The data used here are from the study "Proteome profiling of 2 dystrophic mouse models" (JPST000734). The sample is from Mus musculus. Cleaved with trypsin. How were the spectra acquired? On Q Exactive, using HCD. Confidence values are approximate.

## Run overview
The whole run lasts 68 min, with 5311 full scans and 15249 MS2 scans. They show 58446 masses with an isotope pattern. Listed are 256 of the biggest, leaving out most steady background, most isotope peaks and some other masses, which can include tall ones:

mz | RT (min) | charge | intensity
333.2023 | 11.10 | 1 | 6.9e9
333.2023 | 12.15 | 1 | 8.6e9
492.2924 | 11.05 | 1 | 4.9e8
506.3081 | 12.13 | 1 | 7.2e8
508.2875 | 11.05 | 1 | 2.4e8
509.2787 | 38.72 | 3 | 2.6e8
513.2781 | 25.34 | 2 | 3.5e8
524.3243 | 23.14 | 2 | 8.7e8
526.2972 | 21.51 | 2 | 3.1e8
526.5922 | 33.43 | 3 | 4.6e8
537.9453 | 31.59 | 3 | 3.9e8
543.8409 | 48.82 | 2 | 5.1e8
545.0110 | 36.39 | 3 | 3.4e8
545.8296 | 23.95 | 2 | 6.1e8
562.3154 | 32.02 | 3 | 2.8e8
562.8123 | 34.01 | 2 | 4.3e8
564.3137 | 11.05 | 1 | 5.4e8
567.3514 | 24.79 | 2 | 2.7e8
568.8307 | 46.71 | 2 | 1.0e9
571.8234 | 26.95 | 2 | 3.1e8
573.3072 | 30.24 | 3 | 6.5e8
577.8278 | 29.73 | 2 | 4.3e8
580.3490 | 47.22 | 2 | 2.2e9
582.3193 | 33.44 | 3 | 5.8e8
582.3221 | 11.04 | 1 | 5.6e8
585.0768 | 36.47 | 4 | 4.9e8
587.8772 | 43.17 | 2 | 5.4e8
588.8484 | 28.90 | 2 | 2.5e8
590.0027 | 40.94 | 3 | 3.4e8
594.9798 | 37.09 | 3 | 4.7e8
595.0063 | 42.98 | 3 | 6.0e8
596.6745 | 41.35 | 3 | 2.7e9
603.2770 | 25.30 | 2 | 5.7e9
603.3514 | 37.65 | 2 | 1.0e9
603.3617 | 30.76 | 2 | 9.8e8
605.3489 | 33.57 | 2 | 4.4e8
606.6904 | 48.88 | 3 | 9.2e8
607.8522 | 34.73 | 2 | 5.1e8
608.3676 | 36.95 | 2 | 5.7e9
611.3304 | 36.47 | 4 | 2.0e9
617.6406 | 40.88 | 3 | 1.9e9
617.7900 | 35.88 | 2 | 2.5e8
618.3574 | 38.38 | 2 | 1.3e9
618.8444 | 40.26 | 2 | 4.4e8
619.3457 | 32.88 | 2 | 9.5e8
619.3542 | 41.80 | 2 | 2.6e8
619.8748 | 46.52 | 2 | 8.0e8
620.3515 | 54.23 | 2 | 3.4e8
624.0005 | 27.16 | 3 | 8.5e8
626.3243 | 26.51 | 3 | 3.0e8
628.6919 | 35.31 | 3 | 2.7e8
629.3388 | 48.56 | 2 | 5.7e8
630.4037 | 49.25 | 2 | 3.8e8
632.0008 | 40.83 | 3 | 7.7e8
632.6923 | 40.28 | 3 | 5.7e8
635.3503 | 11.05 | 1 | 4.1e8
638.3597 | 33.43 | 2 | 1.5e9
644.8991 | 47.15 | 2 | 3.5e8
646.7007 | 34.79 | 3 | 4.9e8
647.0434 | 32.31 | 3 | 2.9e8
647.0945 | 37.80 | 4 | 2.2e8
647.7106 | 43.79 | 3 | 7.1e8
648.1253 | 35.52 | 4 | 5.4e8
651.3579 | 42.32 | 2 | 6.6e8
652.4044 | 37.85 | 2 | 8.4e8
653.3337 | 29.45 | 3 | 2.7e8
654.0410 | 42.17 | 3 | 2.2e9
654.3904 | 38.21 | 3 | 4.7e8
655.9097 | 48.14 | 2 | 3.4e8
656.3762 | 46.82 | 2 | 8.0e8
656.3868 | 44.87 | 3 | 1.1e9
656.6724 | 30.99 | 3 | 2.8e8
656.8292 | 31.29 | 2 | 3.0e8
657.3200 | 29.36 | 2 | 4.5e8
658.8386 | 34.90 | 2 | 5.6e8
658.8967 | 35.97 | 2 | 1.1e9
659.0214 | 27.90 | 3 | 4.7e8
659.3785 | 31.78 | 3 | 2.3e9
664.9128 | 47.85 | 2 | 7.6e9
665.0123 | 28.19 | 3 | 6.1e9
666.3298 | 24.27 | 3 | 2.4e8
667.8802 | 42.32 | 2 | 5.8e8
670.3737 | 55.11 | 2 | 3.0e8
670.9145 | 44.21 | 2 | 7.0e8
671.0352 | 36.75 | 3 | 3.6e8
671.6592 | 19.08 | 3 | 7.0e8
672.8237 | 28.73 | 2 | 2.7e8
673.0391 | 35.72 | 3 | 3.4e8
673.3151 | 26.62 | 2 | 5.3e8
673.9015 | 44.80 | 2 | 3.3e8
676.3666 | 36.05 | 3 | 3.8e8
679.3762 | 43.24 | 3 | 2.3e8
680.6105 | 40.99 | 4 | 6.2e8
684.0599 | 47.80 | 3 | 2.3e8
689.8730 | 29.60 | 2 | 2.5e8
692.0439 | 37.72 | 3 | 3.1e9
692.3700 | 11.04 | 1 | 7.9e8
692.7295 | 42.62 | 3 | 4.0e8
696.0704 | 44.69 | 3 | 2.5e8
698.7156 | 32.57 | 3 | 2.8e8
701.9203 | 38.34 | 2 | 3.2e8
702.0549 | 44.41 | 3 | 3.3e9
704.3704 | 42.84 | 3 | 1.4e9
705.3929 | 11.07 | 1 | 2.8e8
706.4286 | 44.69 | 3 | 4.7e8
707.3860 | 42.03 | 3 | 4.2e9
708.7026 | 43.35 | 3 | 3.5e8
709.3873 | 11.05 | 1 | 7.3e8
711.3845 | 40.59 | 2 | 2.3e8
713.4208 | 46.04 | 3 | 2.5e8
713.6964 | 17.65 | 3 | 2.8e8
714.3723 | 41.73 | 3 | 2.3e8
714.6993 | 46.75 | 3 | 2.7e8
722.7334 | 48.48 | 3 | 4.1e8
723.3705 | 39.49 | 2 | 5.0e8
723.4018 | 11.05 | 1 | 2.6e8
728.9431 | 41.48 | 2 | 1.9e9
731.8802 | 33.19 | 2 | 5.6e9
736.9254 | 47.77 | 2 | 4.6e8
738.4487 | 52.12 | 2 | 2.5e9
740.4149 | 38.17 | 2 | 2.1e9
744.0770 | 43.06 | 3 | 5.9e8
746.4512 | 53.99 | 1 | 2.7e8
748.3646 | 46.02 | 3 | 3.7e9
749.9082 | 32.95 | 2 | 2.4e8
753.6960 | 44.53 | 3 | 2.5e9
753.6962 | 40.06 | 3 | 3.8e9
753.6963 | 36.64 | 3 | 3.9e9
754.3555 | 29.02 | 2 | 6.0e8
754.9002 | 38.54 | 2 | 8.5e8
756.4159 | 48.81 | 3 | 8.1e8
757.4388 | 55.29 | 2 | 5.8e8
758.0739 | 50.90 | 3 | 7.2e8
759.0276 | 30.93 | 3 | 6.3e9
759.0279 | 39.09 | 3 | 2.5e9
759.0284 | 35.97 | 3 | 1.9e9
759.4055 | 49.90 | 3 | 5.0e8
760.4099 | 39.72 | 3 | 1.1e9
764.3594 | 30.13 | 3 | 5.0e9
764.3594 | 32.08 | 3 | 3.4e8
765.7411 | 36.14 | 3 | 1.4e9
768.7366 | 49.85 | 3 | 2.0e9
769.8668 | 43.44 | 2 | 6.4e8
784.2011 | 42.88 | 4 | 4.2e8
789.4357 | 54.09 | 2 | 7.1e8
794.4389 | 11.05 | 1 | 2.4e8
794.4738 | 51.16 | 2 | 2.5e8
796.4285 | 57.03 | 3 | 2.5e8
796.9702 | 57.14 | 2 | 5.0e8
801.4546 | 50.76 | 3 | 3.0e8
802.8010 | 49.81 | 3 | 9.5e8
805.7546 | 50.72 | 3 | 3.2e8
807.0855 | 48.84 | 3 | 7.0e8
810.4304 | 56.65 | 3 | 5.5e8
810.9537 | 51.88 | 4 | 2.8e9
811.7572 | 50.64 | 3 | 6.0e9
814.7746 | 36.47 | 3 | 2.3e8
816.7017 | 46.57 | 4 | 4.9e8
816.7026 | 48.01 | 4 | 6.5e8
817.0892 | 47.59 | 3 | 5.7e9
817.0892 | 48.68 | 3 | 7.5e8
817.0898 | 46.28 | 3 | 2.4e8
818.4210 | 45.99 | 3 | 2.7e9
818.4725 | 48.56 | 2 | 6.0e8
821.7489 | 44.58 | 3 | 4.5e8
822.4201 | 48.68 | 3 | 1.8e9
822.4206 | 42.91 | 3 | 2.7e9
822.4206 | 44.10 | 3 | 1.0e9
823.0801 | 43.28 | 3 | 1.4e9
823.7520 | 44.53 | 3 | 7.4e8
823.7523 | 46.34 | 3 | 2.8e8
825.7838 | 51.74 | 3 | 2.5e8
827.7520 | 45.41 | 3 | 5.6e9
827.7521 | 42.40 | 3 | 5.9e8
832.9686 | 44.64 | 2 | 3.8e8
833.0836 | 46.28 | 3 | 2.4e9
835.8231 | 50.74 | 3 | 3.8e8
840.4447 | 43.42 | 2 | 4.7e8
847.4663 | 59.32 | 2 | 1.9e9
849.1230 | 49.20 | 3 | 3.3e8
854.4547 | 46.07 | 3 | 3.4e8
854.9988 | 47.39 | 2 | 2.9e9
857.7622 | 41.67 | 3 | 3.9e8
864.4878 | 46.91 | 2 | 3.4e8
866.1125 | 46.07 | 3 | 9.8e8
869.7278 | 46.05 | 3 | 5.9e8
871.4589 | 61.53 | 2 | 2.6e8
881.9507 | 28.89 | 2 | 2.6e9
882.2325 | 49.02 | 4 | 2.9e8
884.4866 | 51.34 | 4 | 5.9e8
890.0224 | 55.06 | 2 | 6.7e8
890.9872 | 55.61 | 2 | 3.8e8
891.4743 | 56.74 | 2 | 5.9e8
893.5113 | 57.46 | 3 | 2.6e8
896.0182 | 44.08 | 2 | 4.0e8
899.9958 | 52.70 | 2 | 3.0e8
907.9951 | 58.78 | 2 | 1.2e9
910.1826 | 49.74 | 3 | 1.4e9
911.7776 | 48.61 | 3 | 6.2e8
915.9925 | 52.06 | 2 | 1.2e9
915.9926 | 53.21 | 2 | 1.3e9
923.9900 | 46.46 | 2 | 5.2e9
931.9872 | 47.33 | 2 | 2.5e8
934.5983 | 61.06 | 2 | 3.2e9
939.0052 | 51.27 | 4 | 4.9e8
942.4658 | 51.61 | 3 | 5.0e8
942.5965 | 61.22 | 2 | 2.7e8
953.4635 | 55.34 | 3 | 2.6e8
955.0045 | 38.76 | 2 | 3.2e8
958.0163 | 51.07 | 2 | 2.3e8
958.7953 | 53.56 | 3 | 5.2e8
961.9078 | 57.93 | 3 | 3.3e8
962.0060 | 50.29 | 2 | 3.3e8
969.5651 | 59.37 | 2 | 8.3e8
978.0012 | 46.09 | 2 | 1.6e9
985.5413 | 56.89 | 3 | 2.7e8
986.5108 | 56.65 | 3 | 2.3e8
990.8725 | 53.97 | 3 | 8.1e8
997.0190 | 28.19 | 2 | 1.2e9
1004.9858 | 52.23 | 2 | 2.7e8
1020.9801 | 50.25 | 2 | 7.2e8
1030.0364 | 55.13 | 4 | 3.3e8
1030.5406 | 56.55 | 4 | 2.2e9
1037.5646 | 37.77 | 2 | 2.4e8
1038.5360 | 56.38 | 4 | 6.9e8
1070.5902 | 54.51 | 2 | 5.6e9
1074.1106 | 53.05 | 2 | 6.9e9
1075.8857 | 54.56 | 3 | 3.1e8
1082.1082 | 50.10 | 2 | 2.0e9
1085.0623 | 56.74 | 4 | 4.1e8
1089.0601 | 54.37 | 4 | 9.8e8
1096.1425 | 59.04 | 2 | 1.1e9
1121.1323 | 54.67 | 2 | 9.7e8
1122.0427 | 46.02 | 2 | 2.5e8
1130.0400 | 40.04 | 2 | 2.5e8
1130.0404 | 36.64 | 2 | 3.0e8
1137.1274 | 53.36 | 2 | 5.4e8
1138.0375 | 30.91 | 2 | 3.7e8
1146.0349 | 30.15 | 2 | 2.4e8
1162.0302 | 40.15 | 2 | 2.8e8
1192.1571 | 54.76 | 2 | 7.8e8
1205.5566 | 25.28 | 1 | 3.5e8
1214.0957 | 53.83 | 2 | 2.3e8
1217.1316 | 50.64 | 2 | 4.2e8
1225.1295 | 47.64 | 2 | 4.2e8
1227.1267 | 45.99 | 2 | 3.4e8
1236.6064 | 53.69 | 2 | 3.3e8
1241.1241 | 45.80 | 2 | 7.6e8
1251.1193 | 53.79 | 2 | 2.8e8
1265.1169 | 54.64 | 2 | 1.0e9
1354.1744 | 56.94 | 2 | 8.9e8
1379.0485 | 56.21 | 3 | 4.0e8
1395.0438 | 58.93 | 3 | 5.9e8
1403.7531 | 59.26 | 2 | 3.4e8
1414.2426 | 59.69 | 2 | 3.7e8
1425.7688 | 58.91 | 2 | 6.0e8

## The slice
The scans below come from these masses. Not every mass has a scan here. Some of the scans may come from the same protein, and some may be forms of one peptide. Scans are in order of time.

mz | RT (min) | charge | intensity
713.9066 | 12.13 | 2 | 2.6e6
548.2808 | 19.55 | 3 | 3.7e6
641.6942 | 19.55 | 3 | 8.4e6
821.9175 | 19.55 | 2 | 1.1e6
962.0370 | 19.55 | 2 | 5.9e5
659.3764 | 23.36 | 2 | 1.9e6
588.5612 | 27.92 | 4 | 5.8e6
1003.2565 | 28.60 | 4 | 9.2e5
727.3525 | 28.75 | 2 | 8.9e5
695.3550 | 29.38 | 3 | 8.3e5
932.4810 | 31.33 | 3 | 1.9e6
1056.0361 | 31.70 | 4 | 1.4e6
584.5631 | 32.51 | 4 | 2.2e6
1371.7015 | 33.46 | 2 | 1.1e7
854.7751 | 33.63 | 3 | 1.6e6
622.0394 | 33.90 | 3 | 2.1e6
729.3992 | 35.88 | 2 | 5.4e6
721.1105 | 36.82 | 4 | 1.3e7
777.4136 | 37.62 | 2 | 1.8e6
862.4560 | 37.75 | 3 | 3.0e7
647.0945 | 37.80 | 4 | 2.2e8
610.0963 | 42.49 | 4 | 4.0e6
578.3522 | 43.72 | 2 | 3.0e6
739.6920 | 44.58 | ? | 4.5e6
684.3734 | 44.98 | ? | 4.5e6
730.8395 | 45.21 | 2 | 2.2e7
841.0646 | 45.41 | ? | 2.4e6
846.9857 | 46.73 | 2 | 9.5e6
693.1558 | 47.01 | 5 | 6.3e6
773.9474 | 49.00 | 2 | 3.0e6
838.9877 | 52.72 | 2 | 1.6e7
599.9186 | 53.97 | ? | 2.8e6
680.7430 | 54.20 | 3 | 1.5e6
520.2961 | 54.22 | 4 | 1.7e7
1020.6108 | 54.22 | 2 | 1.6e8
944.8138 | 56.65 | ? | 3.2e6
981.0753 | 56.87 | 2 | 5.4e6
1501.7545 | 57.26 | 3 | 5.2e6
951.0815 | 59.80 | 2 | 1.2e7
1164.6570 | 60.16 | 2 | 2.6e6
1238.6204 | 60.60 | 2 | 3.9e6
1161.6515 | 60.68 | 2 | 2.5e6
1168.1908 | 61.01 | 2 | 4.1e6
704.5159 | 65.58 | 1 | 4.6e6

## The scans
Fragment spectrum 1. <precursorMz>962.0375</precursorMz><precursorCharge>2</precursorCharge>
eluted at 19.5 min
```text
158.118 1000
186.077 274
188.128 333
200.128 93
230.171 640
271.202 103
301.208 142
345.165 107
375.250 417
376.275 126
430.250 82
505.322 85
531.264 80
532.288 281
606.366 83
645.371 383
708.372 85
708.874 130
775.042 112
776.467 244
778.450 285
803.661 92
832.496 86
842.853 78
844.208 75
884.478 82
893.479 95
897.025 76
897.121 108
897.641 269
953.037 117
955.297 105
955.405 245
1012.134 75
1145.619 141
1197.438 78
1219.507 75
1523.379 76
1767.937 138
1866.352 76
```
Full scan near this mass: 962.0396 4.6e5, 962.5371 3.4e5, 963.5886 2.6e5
Explained peaks:
y1 376.275
y2 505.322
y3 606.366
y5 778.450
y6 893.479
b1 301.208
b2 430.250
b6 1145.619
parent-18(2+) 953.037
whole tag 230.171
Match: (tmt)-AENEK(tmt)DATTEK(tmt), 99%
Source protein: Ryanodine receptor 1 (Ryr1, E9PZQ0)

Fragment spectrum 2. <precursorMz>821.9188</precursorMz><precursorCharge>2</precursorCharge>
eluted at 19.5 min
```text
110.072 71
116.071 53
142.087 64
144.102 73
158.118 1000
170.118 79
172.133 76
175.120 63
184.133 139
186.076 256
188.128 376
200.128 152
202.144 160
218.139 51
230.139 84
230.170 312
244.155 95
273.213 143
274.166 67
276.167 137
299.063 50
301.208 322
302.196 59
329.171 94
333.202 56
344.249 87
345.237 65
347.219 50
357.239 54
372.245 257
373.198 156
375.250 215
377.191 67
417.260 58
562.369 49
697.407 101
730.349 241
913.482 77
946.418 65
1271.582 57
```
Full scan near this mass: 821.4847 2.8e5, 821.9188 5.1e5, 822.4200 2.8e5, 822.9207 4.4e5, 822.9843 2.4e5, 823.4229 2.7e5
Explained peaks:
y1 175.120
y2 276.167
y6 730.349
y8 946.418
y11 1271.582
b1 301.208
b2 372.245
b5 697.407
b7 913.482
a1 273.213
a2 344.249
imm H 110.072
whole tag 230.170
Match: (tmt)-AAPLDTDHTSETR, 99%
Source protein: a variant or close relative of Cardiomyopathy-associated protein 5 (Cmya5, Q70KF4)

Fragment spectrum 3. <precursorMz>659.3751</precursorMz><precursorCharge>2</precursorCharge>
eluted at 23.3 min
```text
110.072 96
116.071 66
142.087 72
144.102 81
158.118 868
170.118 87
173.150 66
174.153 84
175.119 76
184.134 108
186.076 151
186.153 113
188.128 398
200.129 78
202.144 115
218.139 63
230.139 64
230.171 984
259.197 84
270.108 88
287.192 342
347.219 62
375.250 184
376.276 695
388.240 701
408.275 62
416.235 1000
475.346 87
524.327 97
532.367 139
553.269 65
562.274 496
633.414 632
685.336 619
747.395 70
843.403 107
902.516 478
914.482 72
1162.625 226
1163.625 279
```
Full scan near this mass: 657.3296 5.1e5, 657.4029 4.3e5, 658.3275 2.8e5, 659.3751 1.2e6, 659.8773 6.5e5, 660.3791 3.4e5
Explained peaks:
y1 376.276
y2 475.346
y3 532.367
y4 633.414
y7 902.516
b1 287.192
b2 416.235
b5 685.336
b7 843.403
a1 259.197
a2 388.240
internal PGD 270.108
whole tag 230.171
Match: (tmt)-GEPGDTGVK(tmt), 99%
Source protein: Collagen alpha-1(I) chain (Col1a1, P11087)

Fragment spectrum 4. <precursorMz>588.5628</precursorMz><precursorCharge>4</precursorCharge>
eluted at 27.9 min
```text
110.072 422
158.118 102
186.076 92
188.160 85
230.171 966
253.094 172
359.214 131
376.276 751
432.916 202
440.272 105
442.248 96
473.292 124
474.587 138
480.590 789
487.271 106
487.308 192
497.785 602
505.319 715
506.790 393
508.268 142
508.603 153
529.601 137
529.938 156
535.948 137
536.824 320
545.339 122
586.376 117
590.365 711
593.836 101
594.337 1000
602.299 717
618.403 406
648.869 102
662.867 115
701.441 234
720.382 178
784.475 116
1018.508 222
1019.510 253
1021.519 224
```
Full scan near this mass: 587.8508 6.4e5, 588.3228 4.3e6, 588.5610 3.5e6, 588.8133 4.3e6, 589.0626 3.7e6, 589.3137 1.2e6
Explained peaks:
y1 376.276
y2 505.319
y3 618.403
b1 359.214
b2 487.271
b3 602.299
b5(2+) 536.824
b6(2+) 594.337
b7(2+) 662.867
b7(3+) 442.248
b8(2+) 720.382
b8(3+) 480.590
b9(3+) 529.601
y2-18 487.308
y4-64 701.441
internal DH 253.094
internal K(tmt)D 473.292
internal DIK(tmt) 586.376
imm H 110.072
whole tag 230.171
b9(3+) isotope 529.938
Match: (tmt)-EQDIK(tmt)DHDM(ox)M(ox)LEK(tmt), 99%
Source protein: Guanylate-binding protein 9 (Gbp9, Q8BTS3)

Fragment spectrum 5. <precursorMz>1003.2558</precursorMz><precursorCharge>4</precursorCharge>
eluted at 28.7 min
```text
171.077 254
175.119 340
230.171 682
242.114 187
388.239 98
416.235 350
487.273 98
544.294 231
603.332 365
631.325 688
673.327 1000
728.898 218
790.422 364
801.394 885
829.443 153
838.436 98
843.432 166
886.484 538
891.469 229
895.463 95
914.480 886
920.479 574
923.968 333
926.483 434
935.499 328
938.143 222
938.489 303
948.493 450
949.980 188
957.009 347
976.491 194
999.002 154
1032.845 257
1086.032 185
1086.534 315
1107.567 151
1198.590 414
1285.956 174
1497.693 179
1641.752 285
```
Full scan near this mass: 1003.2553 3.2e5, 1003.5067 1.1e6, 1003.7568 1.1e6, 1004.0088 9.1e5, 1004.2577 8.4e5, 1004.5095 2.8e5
Explained peaks:
y1 175.119
y7 673.327
y9 843.432
y13 1198.590
y16 1497.693
y18 1641.752
y21(2+) 1086.032
y28(3+) 1032.845
b2 416.235
b3 487.273
b4 544.294
b5 631.325
b7 801.394
b8 914.480
b15(2+) 920.479
b18(3+) 790.422
b20(3+) 838.436
b23(3+) 938.143
a2 388.239
a5 603.332
a8 886.484
parent-17(4+) 999.002
internal P(ox)G 171.077
internal P(ox)GA 242.114
whole tag 230.171
y21(2+) isotope 1086.534
Match: (tmt)-GEAGSP(ox)GIP(ox)GPK(tmt)GEDGK(tmt)DGSP(ox)GEP(ox)GANGLP(ox)GAAGER, 35%
Source protein: Collagen alpha-1(III) chain (Col3a1, P08121), if the peptide is right

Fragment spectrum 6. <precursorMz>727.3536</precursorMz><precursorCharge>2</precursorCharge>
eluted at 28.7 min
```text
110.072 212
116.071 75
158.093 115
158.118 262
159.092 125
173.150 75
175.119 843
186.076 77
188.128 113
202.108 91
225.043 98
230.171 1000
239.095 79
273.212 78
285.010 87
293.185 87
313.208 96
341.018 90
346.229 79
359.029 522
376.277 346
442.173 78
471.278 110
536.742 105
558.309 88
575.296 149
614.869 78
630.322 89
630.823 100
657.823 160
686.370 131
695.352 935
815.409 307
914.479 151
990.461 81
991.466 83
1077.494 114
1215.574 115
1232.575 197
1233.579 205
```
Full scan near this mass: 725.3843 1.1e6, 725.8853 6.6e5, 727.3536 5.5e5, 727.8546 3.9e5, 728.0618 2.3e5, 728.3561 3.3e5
Explained peaks:
y1 175.119
y4 575.296
y8 990.461
y9 1077.494
y1-17 158.093
b3-64 471.278
b4-64 558.309
b5-64 686.370
b6-64 815.409
b7-64 914.479
parent-64(2+) 695.352
imm W 159.092
whole tag 230.171
y8 isotope 991.466
Match: (tmt)-M(ox)SASQEVWDR, 90%
Source protein: Cardiomyopathy-associated protein 5 (Cmya5, Q70KF4)

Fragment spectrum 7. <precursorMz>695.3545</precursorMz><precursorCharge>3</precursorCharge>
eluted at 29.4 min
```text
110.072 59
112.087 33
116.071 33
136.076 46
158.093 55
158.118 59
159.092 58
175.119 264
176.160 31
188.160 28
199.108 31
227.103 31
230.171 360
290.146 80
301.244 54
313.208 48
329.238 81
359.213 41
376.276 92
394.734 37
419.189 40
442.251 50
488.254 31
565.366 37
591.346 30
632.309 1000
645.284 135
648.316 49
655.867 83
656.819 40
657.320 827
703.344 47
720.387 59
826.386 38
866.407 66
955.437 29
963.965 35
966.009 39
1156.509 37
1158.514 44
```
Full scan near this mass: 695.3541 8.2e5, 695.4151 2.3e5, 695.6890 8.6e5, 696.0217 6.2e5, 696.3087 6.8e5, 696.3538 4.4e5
Explained peaks:
y1 175.119
y2 290.146
y3 419.189
y5 645.284
b1 329.238
b10(2+) 591.346
b11(2+) 655.867
b12(2+) 720.387
y1-17 158.093
b3-17 565.366
a1 301.244
imm R-17 112.087
whole tag 230.171
Match: (tmt)-VPRPSGASSLEEPEEDR, 90%
Source protein: EH domain-binding protein 1-like protein 1 (Ehbp1l1, Q99MS7)

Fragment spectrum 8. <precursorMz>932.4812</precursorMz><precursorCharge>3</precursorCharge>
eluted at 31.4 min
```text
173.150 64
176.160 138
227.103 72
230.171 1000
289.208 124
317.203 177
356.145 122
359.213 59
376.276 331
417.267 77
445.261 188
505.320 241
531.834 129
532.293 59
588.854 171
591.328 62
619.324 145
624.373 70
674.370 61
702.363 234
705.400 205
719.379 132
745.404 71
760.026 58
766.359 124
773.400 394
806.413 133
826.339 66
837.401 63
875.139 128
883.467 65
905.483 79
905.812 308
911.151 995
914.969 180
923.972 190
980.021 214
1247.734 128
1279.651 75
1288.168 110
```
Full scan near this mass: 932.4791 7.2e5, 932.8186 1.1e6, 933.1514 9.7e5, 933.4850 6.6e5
Explained peaks:
y1 376.276
y2 505.320
y4 705.400
y5(2+) 531.834
y6(2+) 588.854
y7 1247.734
y7(2+) 624.373
y13(2+) 980.021
b1 317.203
b2 445.261
b3 532.293
b4 619.324
b5 766.359
b6 837.401
b5-64 702.363
b6-64 773.400
a1 289.208
a2 417.267
a4 591.328
parent-64(3+) 911.151
internal PEE 356.145
whole tag 230.171
Match: (tmt)-SQSSM(ox)APEEEQVANK(tmt)AEEK(tmt), 99%
Source protein: SWI/SNF-related matrix-associated actin-dependent regulator of chromatin subfamily E member 1 (Smarce1, O54941)

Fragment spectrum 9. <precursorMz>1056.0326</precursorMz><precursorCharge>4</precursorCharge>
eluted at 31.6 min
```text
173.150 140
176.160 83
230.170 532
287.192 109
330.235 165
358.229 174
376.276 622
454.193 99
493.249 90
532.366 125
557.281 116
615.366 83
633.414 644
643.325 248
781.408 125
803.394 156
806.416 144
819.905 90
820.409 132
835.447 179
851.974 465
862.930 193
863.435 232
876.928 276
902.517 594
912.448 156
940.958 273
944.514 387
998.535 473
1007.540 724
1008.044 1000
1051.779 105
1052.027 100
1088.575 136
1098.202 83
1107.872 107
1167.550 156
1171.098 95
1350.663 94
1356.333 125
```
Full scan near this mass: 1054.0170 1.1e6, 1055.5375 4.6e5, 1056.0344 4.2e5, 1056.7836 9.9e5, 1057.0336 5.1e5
Explained peaks: none
Match: not identified

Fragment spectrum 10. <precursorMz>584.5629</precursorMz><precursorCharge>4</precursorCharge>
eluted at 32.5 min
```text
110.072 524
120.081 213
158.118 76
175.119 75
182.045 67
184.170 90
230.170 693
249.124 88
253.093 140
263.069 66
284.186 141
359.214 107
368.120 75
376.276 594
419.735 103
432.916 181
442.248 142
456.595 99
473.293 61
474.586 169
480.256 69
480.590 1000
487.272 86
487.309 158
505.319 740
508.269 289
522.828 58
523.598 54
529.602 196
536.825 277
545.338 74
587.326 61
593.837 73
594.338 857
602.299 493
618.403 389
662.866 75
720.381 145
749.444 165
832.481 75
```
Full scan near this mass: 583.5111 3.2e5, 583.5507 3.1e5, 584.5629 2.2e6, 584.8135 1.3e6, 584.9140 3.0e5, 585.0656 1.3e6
Relative to scan 4, this peptide measures about 16.00 Da lighter. The peaks in common include that scan's b7(2+), b7(3+), b8(2+), b8(3+), b9(3+), y1, y2 and y3.
Explained peaks:
y1 376.276
y2 505.319
y3 618.403
y4 749.444
b1 359.214
b2 487.272
b3 602.299
b5(2+) 536.825
b6(2+) 594.338
b7(2+) 662.866
b7(3+) 442.248
b8(2+) 720.381
b8(3+) 480.590
b9(3+) 529.602
y2-18 487.309
y5-64 832.481
internal DH 253.093
internal DM(ox) 263.069
internal DHD 368.120
internal K(tmt)D 473.293
imm H 110.072
whole tag 230.170
Match: (tmt)-EQDIK(tmt)DHDM(ox)MLEK(tmt), 95%
Source protein: Guanylate-binding protein 9 (Gbp9, Q8BTS3)

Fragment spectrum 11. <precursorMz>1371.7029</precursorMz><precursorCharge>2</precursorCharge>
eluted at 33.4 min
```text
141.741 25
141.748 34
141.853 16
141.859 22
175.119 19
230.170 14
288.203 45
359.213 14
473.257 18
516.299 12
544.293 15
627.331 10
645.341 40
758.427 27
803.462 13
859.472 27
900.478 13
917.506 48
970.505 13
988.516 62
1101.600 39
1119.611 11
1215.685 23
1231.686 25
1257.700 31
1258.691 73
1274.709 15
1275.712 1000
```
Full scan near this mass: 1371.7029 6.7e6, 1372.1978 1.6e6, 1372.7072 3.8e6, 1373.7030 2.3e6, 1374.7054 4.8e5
Explained peaks: none
Match: not identified

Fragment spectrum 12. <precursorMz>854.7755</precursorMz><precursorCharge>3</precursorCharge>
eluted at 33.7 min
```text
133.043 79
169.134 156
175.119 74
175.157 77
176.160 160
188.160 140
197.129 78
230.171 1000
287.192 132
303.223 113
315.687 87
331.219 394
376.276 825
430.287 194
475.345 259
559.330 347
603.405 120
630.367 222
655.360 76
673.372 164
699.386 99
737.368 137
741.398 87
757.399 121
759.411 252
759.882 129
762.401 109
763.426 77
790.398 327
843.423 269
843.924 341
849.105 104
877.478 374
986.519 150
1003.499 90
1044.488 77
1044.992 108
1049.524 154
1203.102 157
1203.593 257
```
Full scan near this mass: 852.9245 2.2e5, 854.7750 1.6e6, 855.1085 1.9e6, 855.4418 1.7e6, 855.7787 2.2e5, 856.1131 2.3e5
Explained peaks:
y1 376.276
y2 475.345
y3 603.405
y5 877.478
y7 1049.524
b1 331.219
b2 430.287
b3 559.330
b4 630.367
b5 790.398
b7 986.519
b11(2+) 757.399
b13(2+) 843.423
b16(2+) 1044.488
a1 303.223
a5 762.401
parent-17(3+) 849.105
internal PV-28 169.134
internal PV 197.129
imm C(cam) 133.043
whole tag 230.171
b13(2+) isotope 843.924
b16(2+) isotope 1044.992
Match: (tmt)-TVEAC(cam)PVIREEGDNC(cam)QVK(tmt), 99%
Source protein: Cation-independent mannose-6-phosphate receptor (Igf2r, Q07113)

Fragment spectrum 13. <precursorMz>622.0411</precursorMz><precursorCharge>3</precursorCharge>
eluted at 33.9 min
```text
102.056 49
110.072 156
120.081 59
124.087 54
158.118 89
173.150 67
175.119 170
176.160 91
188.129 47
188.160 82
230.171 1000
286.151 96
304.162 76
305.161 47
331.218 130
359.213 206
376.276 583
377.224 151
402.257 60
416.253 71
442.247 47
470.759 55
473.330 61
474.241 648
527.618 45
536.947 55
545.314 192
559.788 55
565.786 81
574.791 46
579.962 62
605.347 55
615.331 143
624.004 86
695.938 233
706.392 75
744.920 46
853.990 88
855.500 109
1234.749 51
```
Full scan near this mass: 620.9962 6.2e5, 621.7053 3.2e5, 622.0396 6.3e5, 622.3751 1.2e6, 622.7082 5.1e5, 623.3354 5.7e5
Explained peaks:
y1 376.276
y3 605.347
y4 706.392
y8(2+) 695.938
b1 359.213
b2 474.241
b3(2+) 416.253
b9(2+) 744.920
a1 331.218
imm E 102.056
whole tag 230.171
Match: (tmt)-EN(deam)K(tmt)ITITNDK(tmt), 99%
Source protein: Heat shock cognate 71 kDa protein (Hspa8, P63017) (or a close relative)

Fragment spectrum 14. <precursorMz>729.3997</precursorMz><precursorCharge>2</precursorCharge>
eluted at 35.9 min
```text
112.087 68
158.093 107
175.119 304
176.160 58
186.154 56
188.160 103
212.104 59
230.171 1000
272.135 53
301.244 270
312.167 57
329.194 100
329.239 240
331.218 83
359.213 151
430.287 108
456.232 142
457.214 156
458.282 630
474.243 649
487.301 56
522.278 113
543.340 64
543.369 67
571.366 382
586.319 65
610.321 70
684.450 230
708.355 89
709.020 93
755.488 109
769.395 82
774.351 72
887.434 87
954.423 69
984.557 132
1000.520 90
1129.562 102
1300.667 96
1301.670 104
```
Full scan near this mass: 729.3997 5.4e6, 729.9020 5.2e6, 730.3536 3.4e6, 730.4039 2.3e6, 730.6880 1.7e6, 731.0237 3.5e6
Explained peaks:
y1 175.119
y4 474.243
y7 774.351
y8 887.434
y9 1000.520
y10 1129.562
b1 329.239
b2 458.282
b3 571.366
b4 684.450
b5 755.488
b7 984.557
y1-17 158.093
y2-17 272.135
y4-18 456.232
y4-17 457.214
a1 301.244
a2 430.287
a3 543.369
imm R-17 112.087
whole tag 230.171
Match: (tmt)-VEIIANDQGNR, 99%
Source protein: Heat shock cognate 71 kDa protein (Hspa8, P63017) (or a close relative)

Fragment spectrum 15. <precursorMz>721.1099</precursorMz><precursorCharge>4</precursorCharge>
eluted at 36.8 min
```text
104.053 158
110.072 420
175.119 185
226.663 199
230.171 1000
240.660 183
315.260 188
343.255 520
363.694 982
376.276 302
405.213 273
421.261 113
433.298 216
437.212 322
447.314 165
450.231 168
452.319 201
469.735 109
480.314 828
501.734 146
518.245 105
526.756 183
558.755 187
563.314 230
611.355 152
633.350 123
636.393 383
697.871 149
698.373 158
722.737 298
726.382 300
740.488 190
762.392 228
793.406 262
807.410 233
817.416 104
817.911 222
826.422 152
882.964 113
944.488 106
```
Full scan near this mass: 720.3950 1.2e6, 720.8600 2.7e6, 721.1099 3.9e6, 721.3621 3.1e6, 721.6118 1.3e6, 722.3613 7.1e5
Explained peaks:
y1 175.119
y4 450.231
y5 563.314
y7 793.406
y9(2+) 633.350
y10(2+) 697.871
y11(2+) 762.392
y12(2+) 826.422
y13(2+) 882.964
b1 343.255
b2 480.314
b2(2+) 240.660
b3 611.355
b4 726.382
b4(2+) 363.694
b5(2+) 437.212
b6(2+) 501.734
b7(2+) 558.755
y12-18(2+) 817.416
y12-17(2+) 817.911
a1 315.260
a2 452.319
imm M 104.053
imm H 110.072
whole tag 230.171
y10(2+) isotope 698.373
Match: (tmt)-LHMDM(ox)ENLQEEK(tmt)DTEISSTR as its M+1 isotope, 99%
Source protein: Sarcolemmal membrane-associated protein (Slmap, Q3URD3)

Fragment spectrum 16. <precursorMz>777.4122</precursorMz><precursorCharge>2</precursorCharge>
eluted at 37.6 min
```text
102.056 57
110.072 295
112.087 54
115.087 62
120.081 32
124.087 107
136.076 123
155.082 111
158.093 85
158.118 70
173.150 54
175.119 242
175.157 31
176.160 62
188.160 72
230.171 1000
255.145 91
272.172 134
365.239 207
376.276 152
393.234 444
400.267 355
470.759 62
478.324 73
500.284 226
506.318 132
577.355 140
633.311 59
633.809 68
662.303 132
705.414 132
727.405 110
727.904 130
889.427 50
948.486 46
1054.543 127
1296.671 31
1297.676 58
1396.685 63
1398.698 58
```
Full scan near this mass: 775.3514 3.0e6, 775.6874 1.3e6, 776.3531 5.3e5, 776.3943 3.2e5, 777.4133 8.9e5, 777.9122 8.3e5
Explained peaks:
y1 175.119
y2 272.172
y3 500.284
b1 393.234
b2 506.318
b3 577.355
b4 705.414
b7 1054.543
y1-17 158.093
y2-17 255.145
a1 365.239
a2 478.324
imm R-17 112.087
imm Y 136.076
whole tag 230.171
Match: (tmt)-YIAQAYDK(succ)PR, 90%
Source protein: Heat shock protein 75 kDa, mitochondrial (Trap1, Q9CQN1)

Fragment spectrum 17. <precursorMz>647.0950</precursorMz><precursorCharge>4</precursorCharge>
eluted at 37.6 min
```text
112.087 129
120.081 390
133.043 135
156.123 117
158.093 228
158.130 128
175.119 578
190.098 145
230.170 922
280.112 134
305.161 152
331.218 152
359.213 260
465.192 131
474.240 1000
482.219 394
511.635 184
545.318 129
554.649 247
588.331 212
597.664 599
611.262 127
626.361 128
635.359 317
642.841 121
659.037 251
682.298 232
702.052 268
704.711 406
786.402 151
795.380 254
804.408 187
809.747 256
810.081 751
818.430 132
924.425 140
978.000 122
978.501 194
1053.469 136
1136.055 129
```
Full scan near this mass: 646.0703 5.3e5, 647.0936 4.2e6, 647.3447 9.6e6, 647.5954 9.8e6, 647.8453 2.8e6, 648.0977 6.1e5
Explained peaks:
y1 175.119
y3 482.219
y4 611.262
y5 682.298
y6 795.380
y7 924.425
y8 1053.469
y14(3+) 704.711
b1 359.213
b2 474.240
b8(3+) 511.635
b9(3+) 554.649
b10(3+) 597.664
b11(3+) 635.359
b12(3+) 659.037
b13(3+) 702.052
y1-17 158.093
y2-17 305.161
y3-17 465.192
a1 331.218
parent-17(4+) 642.841
imm R-17 112.087
imm F 120.081
imm C(cam) 133.043
whole tag 230.170
Match: (tmt)-EDAK(tmt)GK(tmt)SEEELAEC(cam)FR, 99%
Source protein: Troponin C, skeletal muscle (Tnnc2, P20801)

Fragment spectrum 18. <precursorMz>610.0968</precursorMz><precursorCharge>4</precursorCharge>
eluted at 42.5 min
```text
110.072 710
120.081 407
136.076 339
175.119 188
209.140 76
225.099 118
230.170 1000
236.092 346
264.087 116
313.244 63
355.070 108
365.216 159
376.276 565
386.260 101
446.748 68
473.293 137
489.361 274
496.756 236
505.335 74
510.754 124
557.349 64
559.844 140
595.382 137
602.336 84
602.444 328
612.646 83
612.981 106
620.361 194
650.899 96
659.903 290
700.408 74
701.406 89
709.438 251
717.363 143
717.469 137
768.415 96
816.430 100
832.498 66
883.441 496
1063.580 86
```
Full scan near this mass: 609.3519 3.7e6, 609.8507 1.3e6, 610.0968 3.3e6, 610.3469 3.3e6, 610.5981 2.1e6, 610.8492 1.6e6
Explained peaks:
y1 376.276
y2 489.361
y3 602.444
y4 717.469
y5 832.498
y6(2+) 595.382
y7(2+) 659.903
y8(2+) 709.438
y8(3+) 473.293
b3 768.415
b4 883.441
b5(2+) 510.754
b10(3+) 612.646
y7-18(2+) 650.899
internal EK(tmt)D 602.336
internal VEK(tmt)D 701.406
internal EK(tmt)DD 717.363
imm H 110.072
imm F 120.081
imm Y 136.076
whole tag 230.170
b10(3+) isotope 612.981
Match: (tmt)-YFK(succ)DHVEK(tmt)DDIIK(tmt), 90%
Source protein: Kelch-like protein 41 (Klhl41, A2AUC9)

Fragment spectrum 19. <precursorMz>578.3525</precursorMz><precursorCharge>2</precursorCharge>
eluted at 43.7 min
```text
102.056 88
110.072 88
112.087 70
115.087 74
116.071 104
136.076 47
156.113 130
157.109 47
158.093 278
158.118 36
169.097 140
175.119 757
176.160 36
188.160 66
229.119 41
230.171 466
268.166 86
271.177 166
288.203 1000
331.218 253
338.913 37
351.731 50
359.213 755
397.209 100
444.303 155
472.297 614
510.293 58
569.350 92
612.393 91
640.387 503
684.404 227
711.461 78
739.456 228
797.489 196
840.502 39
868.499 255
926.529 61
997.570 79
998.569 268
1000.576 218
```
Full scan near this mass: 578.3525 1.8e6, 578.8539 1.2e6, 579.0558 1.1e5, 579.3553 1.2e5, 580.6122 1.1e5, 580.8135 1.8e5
Explained peaks:
y1 175.119
y2 288.203
y6 684.404
y7 797.489
b1 359.213
b2 472.297
b3 569.350
b4 640.387
b5 739.456
b6 868.499
y1-18 157.109
y1-17 158.093
y2-17 271.177
a1 331.218
a2 444.303
a4 612.393
a5 711.461
a6 840.502
internal PA 169.097
internal VE 229.119
internal PAV 268.166
internal PAVE 397.209
internal PAVEL 510.293
imm E 102.056
imm R-17 112.087
whole tag 230.171
Match: (tmt)-ELPAVELR, 99%
Source protein: Ubiquitin carboxyl-terminal hydrolase 3 (Usp3, Q91W36)

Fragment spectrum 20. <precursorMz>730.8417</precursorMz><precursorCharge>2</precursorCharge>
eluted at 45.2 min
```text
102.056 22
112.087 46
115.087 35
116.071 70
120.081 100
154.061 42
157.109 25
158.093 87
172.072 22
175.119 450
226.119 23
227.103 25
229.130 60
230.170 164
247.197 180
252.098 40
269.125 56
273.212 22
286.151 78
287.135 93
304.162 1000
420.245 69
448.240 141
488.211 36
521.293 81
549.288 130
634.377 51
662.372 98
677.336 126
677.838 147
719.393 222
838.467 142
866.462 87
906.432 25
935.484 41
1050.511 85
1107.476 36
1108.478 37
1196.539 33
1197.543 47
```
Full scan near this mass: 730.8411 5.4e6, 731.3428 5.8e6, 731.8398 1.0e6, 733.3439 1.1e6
Explained peaks: none
Match: no confident match

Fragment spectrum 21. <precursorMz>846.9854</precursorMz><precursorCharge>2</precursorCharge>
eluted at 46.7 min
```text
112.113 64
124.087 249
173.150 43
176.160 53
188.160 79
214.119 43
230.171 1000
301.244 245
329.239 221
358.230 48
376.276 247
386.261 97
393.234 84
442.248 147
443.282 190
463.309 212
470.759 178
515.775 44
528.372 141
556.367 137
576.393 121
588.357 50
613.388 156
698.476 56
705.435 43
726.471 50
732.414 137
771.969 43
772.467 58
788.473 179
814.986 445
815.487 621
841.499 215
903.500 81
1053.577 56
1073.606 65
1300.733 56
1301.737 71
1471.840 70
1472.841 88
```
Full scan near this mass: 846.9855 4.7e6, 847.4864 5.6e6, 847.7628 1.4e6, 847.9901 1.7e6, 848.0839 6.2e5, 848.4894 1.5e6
Explained peaks:
y1 376.276
y2 463.309
y3 576.393
y4 705.435
b1 329.239
b2 386.261
b3 443.282
b4 556.367
b5 613.388
b6 726.471
b7 841.499
y5-64 788.473
y6-64 903.500
y8-64 1073.606
y11-64 1300.733
b9-64 1053.577
a1 301.244
a4 528.372
a6 698.476
parent-64(2+) 814.986
whole tag 230.171
parent-64(2+) isotope 815.487
y11-64 isotope 1301.737
Match: (tmt)-VGGIGIDM(ox)EISK(tmt), 99%
Source protein: Dihydrolipoyl dehydrogenase, mitochondrial (Dld, O08749)

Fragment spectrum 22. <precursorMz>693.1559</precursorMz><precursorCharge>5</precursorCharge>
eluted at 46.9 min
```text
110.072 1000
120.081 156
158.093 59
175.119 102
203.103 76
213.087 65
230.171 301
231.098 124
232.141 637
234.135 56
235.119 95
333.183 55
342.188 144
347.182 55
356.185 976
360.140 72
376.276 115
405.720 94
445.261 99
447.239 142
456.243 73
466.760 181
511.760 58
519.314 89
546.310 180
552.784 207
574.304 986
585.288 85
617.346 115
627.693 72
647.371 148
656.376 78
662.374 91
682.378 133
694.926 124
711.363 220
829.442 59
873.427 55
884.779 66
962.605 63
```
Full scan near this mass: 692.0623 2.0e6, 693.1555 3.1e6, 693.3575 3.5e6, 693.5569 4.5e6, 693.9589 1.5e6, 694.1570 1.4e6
Explained peaks:
y1 175.119
y2 232.141
y6(2+) 466.760
y8(2+) 552.784
y19(3+) 884.779
b3 445.261
b4 574.304
b5 711.363
b5(2+) 356.185
b6(2+) 405.720
b7(2+) 456.243
b9(2+) 585.288
y1-17 158.093
b5-18(2+) 347.182
b7-18(2+) 447.239
b8-18(2+) 511.760
a4 546.310
internal TE-28 203.103
internal TE-18 213.087
internal TE 231.098
internal TEE 360.140
imm H 110.072
whole tag 230.171
Match: (tmt)-ASGEHVTEEE(me)IESLMK(tmt)DGDK(tmt)NNDGR, 15%; alternatively (tmt)-ASGEHVTEEEIE(me)SLMK(tmt)DGDK(tmt)NNDGR, 15%
Source protein: Troponin C, skeletal muscle (Tnnc2, P20801), if the peptide is right

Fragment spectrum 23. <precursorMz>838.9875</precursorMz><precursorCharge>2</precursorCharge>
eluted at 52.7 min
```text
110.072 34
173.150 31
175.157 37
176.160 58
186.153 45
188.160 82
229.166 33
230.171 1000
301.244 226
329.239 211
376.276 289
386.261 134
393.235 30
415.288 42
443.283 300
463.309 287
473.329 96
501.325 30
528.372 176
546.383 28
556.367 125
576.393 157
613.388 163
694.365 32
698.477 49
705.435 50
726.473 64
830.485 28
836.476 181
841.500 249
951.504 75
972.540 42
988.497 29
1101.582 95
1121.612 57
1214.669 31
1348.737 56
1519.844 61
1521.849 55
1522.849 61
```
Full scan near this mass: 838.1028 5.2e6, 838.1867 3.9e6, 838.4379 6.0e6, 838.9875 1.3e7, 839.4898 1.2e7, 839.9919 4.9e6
Against scan 21, this peptide measures about 16.00 Da lighter. Shared peaks include scan 21's b4, b5, b6, b7, y1, y2, y3 and y4.
Explained peaks:
y1 376.276
y2 463.309
y3 576.393
y4 705.435
y5 836.476
y6 951.504
y8 1121.612
y11 1348.737
b1 329.239
b2 386.261
b3 443.283
b4 556.367
b5 613.388
b6 726.473
b7 841.500
b8 972.540
b9 1101.582
b10 1214.669
a1 301.244
a3 415.288
a4 528.372
a6 698.477
whole tag 230.171
Match: (tmt)-VGGIGIDMEISK(tmt), 99%
Source protein: Dihydrolipoyl dehydrogenase, mitochondrial (Dld, O08749)

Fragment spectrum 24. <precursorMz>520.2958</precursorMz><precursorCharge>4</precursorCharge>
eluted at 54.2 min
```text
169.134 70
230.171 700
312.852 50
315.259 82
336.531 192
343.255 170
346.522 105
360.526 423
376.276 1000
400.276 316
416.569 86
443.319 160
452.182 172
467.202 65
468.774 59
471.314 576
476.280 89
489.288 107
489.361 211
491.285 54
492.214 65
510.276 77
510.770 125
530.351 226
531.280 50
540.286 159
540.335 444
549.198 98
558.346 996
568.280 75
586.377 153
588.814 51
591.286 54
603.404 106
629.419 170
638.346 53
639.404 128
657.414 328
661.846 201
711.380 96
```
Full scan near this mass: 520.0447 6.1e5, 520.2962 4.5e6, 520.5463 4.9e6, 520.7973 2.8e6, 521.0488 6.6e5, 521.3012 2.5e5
Explained peaks:
y1 376.276
y2 489.361
y3 603.404
y10(2+) 661.846
y11(2+) 711.380
b1 343.255
b2 400.276
b3 471.314
b4 558.346
b5 657.414
y3-17 586.377
y8-17(2+) 568.280
b4-18 540.335
b5-18 639.404
a1 315.259
a3 443.319
a4 530.351
a5 629.419
whole tag 230.171
Match: (tmt)-LGASVVGIDPVAENIK(tmt) with a calcium ion in place of two protons (+37.947 Da) (unlocalised), 90%
Source protein: Ubiquinone biosynthesis O-methyltransferase, mitochondrial (Coq3, Q8BMS4)

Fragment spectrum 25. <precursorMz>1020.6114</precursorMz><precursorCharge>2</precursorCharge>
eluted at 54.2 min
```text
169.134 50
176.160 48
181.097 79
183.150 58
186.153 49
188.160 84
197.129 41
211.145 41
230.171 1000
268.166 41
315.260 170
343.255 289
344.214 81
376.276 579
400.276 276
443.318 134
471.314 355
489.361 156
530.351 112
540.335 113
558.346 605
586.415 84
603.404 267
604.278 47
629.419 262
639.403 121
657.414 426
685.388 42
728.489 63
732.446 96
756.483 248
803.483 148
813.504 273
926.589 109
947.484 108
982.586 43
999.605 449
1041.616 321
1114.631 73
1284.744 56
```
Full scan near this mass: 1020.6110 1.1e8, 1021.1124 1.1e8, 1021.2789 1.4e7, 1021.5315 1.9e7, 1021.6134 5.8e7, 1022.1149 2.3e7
Relative to scan 24, the neutral mass is about 37.95 Da lighter. Recurring here: that scan's b1, b2, b3, b4, b5, y1, y2 and y3.
Explained peaks:
y1 376.276
y2 489.361
y3 603.404
y4 732.446
y5 803.483
y7 999.605
y8 1114.631
y10 1284.744
b1 343.255
b2 400.276
b3 471.314
b4 558.346
b5 657.414
b6 756.483
b7 813.504
b8 926.589
b9 1041.616
y7-17 982.586
b4-18 540.335
b5-18 639.403
a1 315.260
a3 443.318
a4 530.351
a5 629.419
a6 728.489
internal PV-28 169.134
internal PV 197.129
internal PVA 268.166
whole tag 230.171
Match: (tmt)-LGASVVGIDPVAENIK(tmt), 99%
Source protein: Ubiquinone biosynthesis O-methyltransferase, mitochondrial (Coq3, Q8BMS4)

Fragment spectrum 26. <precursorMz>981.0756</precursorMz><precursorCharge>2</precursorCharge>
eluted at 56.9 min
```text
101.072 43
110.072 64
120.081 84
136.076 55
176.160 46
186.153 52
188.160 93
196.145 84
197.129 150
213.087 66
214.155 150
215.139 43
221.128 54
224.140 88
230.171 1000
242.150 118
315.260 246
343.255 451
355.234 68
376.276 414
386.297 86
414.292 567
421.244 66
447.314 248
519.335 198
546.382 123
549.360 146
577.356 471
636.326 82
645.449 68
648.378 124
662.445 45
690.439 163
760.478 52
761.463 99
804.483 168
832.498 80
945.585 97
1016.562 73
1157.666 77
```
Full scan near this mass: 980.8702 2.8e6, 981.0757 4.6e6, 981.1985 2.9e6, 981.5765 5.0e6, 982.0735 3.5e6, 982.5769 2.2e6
Explained peaks:
y1 376.276
y2 519.335
y3 648.378
y4 761.463
y5 832.498
y6 945.585
y8 1157.666
b1 343.255
b2 414.292
b3 577.356
b4 690.439
b5 804.483
b7 1016.562
a1 315.260
a2 386.297
a3 549.360
a4 662.445
internal PD 213.087
imm Y 136.076
whole tag 230.171
Match: (tmt)-LAYINPDLALEE(me)K(tmt), 90%
Source protein: Stress-induced-phosphoprotein 1 (Stip1, Q60864)

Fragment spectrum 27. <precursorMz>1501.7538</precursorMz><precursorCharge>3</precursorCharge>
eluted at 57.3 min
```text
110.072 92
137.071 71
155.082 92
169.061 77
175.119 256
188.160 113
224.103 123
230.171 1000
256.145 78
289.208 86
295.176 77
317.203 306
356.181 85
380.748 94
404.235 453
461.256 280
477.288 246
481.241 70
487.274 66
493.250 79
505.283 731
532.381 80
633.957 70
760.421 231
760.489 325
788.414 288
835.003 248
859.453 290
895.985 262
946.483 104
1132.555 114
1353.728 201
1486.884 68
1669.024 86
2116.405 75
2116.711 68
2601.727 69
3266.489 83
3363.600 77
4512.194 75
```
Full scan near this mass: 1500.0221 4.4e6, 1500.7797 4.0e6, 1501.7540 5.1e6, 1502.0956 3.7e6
Explained peaks:
y1 175.119
y2 532.381
y4 760.489
y4(2+) 380.748
y14(2+) 895.985
b1 317.203
b2 404.235
b3 505.283
b5 788.414
b6 859.453
b7 946.483
b9 1132.555
b3-18 487.274
a1 289.208
a3 477.288
a5 760.421
internal PG 155.082
whole tag 230.171
Match: (tmt)-SSTPWASGESQTSGIC(cam)SLEGSALTSPPGSVSFIMDEVK(tmt)R as its M+2 isotope, 90%
Source protein: Cardiomyopathy-associated protein 5 (Cmya5, Q70KF4)

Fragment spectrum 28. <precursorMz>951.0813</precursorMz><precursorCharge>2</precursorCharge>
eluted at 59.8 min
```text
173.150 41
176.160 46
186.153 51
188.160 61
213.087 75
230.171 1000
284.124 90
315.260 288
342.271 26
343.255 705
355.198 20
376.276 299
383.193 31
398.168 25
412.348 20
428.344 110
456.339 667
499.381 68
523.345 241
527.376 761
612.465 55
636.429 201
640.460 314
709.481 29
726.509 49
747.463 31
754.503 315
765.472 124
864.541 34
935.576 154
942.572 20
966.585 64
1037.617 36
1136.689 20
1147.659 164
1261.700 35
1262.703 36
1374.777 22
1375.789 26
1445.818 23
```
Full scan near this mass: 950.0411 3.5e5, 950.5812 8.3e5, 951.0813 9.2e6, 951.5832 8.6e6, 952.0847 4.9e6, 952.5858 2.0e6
Explained peaks:
y1 376.276
y2 523.345
y3 636.429
y4 765.472
y5 864.541
y6 935.576
y8 1147.659
y9 1261.700
y10 1374.777
y11 1445.818
b1 343.255
b2 456.339
b3 527.376
b4 640.460
b5 754.503
b7 966.585
b8 1037.617
b9 1136.689
y4-18 747.463
a1 315.260
a2 428.344
a3 499.381
a4 612.465
a5 726.509
parent-17(2+) 942.572
internal PD 213.087
internal PDA 284.124
internal PDAV 383.193
internal NPDA 398.168
whole tag 230.171
y9 isotope 1262.703
y10 isotope 1375.789
Match: (tmt)-LLALNPDAVELFK(tmt), 99%
Source protein: Ubiquitin-associated domain-containing protein 1 (Ubac1, Q8VDI7)

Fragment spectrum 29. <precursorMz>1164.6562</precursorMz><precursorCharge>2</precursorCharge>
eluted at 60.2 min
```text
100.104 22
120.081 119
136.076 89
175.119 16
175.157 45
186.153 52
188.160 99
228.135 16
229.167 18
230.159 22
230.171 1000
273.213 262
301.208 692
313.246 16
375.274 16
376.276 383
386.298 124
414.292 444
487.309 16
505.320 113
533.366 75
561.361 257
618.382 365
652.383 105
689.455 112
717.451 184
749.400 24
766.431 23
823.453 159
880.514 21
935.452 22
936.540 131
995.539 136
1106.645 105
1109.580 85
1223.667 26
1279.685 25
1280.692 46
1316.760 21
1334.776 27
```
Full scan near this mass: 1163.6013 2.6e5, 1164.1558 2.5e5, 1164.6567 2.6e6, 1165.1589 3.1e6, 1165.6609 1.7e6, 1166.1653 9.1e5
Explained peaks:
y1 376.276
y2 505.320
y3 652.383
y4 766.431
y5 823.453
y6 936.540
y8 1106.645
b1 301.208
b2 414.292
b3 561.361
b4 618.382
b5 717.451
b6 880.514
b7 995.539
b8 1109.580
b10 1279.685
y2-18 487.309
y4-17 749.400
a1 273.213
a2 386.298
a3 533.366
a5 689.455
internal NI 228.135
imm F 120.081
imm Y 136.076
whole tag 230.171
Match: (tmt)-ALFGVYDNIGILGNFEK(tmt), 99%
Source protein: Large ribosomal subunit protein mL51 (Mrpl51, Q9CPY1)

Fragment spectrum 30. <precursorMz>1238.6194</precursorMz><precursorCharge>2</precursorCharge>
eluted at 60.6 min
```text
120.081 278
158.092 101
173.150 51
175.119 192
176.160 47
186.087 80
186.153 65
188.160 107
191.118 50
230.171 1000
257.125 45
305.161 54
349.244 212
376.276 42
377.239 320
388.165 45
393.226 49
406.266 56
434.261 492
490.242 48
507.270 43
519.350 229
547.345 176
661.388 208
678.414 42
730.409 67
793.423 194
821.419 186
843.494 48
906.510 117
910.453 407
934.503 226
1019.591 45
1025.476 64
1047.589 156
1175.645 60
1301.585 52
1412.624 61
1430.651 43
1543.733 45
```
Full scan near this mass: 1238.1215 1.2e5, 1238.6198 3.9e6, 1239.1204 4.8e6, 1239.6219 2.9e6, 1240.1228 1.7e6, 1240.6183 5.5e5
Explained peaks:
y1 175.119
y3 393.226
y4 507.270
y8 910.453
y9 1025.476
y11 1301.585
b1 377.239
b2 434.261
b3 547.345
b4 661.388
b5 821.419
b6 934.503
b7 1047.589
b8 1175.645
y1-17 158.092
y2-17 305.161
y4-17 490.242
y12-17 1412.624
a1 349.244
a2 406.266
a3 519.350
a5 793.423
a6 906.510
a7 1019.591
internal AN 186.087
internal ANA 257.125
internal INC(cam) 388.165
imm F 120.081
whole tag 230.171
Match: (tmt)-FGINC(cam)LIQFEDFANANAFR, 99%
Source protein: NADP-dependent malic enzyme, mitochondrial (Me3, Q8BMF3)

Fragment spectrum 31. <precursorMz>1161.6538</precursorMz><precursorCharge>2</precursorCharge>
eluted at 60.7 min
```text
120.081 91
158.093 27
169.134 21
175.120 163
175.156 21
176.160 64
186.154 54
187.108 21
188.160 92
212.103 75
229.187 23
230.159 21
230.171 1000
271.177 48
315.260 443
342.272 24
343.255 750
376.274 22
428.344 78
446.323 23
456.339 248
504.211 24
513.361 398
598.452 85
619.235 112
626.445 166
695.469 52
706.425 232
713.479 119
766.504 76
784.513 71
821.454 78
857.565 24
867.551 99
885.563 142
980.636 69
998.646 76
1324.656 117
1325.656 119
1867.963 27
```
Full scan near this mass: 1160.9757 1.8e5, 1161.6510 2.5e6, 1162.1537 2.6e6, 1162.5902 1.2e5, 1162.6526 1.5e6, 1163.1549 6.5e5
Explained peaks:
y1 175.120
y6 706.425
y7 821.454
y11 1324.656
b1 343.255
b2 456.339
b3 513.361
b4 626.445
b5 713.479
b6 784.513
b7 885.563
b8 998.646
y1-17 158.093
y2-17 271.177
b5-18 695.469
b6-18 766.504
b7-18 867.551
b8-18 980.636
a1 315.260
a2 428.344
a4 598.452
a7 857.565
internal PN 212.103
internal PNYE 504.211
internal PNYED 619.235
imm F 120.081
whole tag 230.171
y11 isotope 1325.656
Match: (tmt)-LIGLSATLPNYEDVATFLR, 99%
Source protein: U5 small nuclear ribonucleoprotein 200 kDa helicase (Snrnp200, Q6P4T2)

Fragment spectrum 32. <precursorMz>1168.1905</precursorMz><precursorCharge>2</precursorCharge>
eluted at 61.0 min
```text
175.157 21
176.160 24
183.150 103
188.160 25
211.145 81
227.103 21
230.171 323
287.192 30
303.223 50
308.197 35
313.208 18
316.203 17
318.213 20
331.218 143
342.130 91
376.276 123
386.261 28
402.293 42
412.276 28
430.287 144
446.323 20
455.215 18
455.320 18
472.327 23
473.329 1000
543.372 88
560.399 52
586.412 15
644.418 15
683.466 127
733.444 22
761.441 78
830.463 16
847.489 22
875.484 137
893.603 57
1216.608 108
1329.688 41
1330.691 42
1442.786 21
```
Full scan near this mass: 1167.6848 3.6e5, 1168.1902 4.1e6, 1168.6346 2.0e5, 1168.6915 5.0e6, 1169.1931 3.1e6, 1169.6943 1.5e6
Explained peaks:
y1 376.276
y2 473.329
y3 586.412
y4 683.466
y6 893.603
b1 331.218
b2 430.287
b3 543.372
b4 761.441
b5 875.484
b8 1216.608
b9 1329.688
b10 1442.786
y2-18 455.320
b2-18 412.276
a1 303.223
a2 402.293
a4 733.444
a5 847.489
internal IP-28 183.150
internal IP 211.145
internal PE 227.103
internal PLP 308.197
internal PED 342.130
internal PEDL 455.215
whole tag 230.171
b9 isotope 1330.691
Match: (tmt)-TVLW(diox)NPEDLIPLPIPK(tmt), 90%
Source protein: Zinc finger CCCH domain-containing protein 4 (Zc3h4, Q6ZPZ3)

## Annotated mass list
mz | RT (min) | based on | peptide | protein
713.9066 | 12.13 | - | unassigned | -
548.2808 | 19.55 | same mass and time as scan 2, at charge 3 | (tmt)-AAPLDTDHTSETR | a variant or close relative of Cmya5
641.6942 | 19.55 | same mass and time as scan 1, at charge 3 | (tmt)-AENEK(tmt)DATTEK(tmt) | Ryr1
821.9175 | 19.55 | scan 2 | (tmt)-AAPLDTDHTSETR | a variant or close relative of Cmya5
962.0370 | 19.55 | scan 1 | (tmt)-AENEK(tmt)DATTEK(tmt) | Ryr1
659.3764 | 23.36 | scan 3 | (tmt)-GEPGDTGVK(tmt) | Col1a1
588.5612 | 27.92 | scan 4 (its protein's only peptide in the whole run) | (tmt)-EQDIK(tmt)DHDM(ox)M(ox)LEK(tmt) | Gbp9 (rests on one peptide)
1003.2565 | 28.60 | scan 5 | (tmt)-GEAGSP(ox)GIP(ox)GPK(tmt)GEDGK(tmt)DGSP(ox)GEP(ox)GANGLP(ox)GAAGER (only a guess) | Col3a1, if the peptide is right
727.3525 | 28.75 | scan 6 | (tmt)-M(ox)SASQEVWDR | Cmya5
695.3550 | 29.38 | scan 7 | (tmt)-VPRPSGASSLEEPEEDR | Ehbp1l1
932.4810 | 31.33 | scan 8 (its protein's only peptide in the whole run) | (tmt)-SQSSM(ox)APEEEQVANK(tmt)AEEK(tmt) | Smarce1 (rests on one peptide)
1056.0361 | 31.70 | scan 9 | unassigned | -
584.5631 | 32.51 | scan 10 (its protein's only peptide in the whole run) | (tmt)-EQDIK(tmt)DHDM(ox)MLEK(tmt) | Gbp9 (rests on one peptide)
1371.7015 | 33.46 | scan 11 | unassigned | -
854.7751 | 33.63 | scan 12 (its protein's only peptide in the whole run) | (tmt)-TVEAC(cam)PVIREEGDNC(cam)QVK(tmt) | Igf2r (rests on one peptide)
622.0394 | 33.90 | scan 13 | (tmt)-EN(deam)K(tmt)ITITNDK(tmt) | Hspa8 (or a close relative)
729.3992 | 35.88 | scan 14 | (tmt)-VEIIANDQGNR | Hspa8 (or a close relative)
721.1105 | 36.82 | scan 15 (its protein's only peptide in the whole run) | (tmt)-LHMDM(ox)ENLQEEK(tmt)DTEISSTR as its M+1 isotope | Slmap (rests on one peptide)
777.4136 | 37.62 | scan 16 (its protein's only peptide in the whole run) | (tmt)-YIAQAYDK(succ)PR | Trap1 (rests on one peptide)
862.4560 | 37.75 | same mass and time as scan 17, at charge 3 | (tmt)-EDAK(tmt)GK(tmt)SEEELAEC(cam)FR | Tnnc2
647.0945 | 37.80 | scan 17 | (tmt)-EDAK(tmt)GK(tmt)SEEELAEC(cam)FR | Tnnc2
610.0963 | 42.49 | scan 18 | (tmt)-YFK(succ)DHVEK(tmt)DDIIK(tmt) | Klhl41
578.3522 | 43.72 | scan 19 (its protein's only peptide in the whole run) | (tmt)-ELPAVELR | Usp3 (rests on one peptide)
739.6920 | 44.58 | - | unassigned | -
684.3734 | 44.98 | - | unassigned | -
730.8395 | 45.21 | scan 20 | unassigned | -
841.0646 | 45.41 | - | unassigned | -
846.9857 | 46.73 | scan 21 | (tmt)-VGGIGIDM(ox)EISK(tmt) | Dld
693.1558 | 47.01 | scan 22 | (tmt)-ASGEHVTEEE(me)IESLMK(tmt)DGDK(tmt)NNDGR (only a guess) | Tnnc2, if the peptide is right
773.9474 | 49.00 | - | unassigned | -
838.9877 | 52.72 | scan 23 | (tmt)-VGGIGIDMEISK(tmt) | Dld
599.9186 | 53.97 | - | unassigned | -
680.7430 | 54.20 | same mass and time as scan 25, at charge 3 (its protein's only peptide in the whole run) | (tmt)-LGASVVGIDPVAENIK(tmt) | Coq3 (rests on one peptide)
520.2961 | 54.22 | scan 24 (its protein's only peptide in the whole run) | (tmt)-LGASVVGIDPVAENIK(tmt) with a calcium ion in place of two protons (+37.947 Da) (unlocalised) | Coq3 (rests on one peptide)
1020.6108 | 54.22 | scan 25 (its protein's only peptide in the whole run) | (tmt)-LGASVVGIDPVAENIK(tmt) | Coq3 (rests on one peptide)
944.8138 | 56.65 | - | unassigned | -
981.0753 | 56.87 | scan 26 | (tmt)-LAYINPDLALEE(me)K(tmt) | Stip1
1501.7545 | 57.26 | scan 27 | (tmt)-SSTPWASGESQTSGIC(cam)SLEGSALTSPPGSVSFIMDEVK(tmt)R as its M+2 isotope | Cmya5
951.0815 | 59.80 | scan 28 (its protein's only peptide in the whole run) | (tmt)-LLALNPDAVELFK(tmt) | Ubac1 (rests on one peptide)
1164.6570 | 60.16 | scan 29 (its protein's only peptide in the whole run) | (tmt)-ALFGVYDNIGILGNFEK(tmt) | Mrpl51 (rests on one peptide)
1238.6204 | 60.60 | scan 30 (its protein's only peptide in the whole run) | (tmt)-FGINC(cam)LIQFEDFANANAFR | Me3 (rests on one peptide)
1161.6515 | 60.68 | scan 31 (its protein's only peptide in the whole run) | (tmt)-LIGLSATLPNYEDVATFLR | Snrnp200 (rests on one peptide)
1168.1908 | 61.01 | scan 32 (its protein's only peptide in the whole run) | (tmt)-TVLW(diox)NPEDLIPLPIPK(tmt) | Zc3h4 (rests on one peptide)
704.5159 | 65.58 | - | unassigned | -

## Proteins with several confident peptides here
- Scans 2, 6 and 27: 3 peptides of Cardiomyopathy-associated protein 5 (Cmya5, Q70KF4) or of its close relatives.
- Scans 13 and 14: 2 peptides of Heat shock cognate 71 kDa protein (Hspa8, P63017). These scans cover residues 26-36 and 498-507 of its 646 residues. Each could also come from a close relative.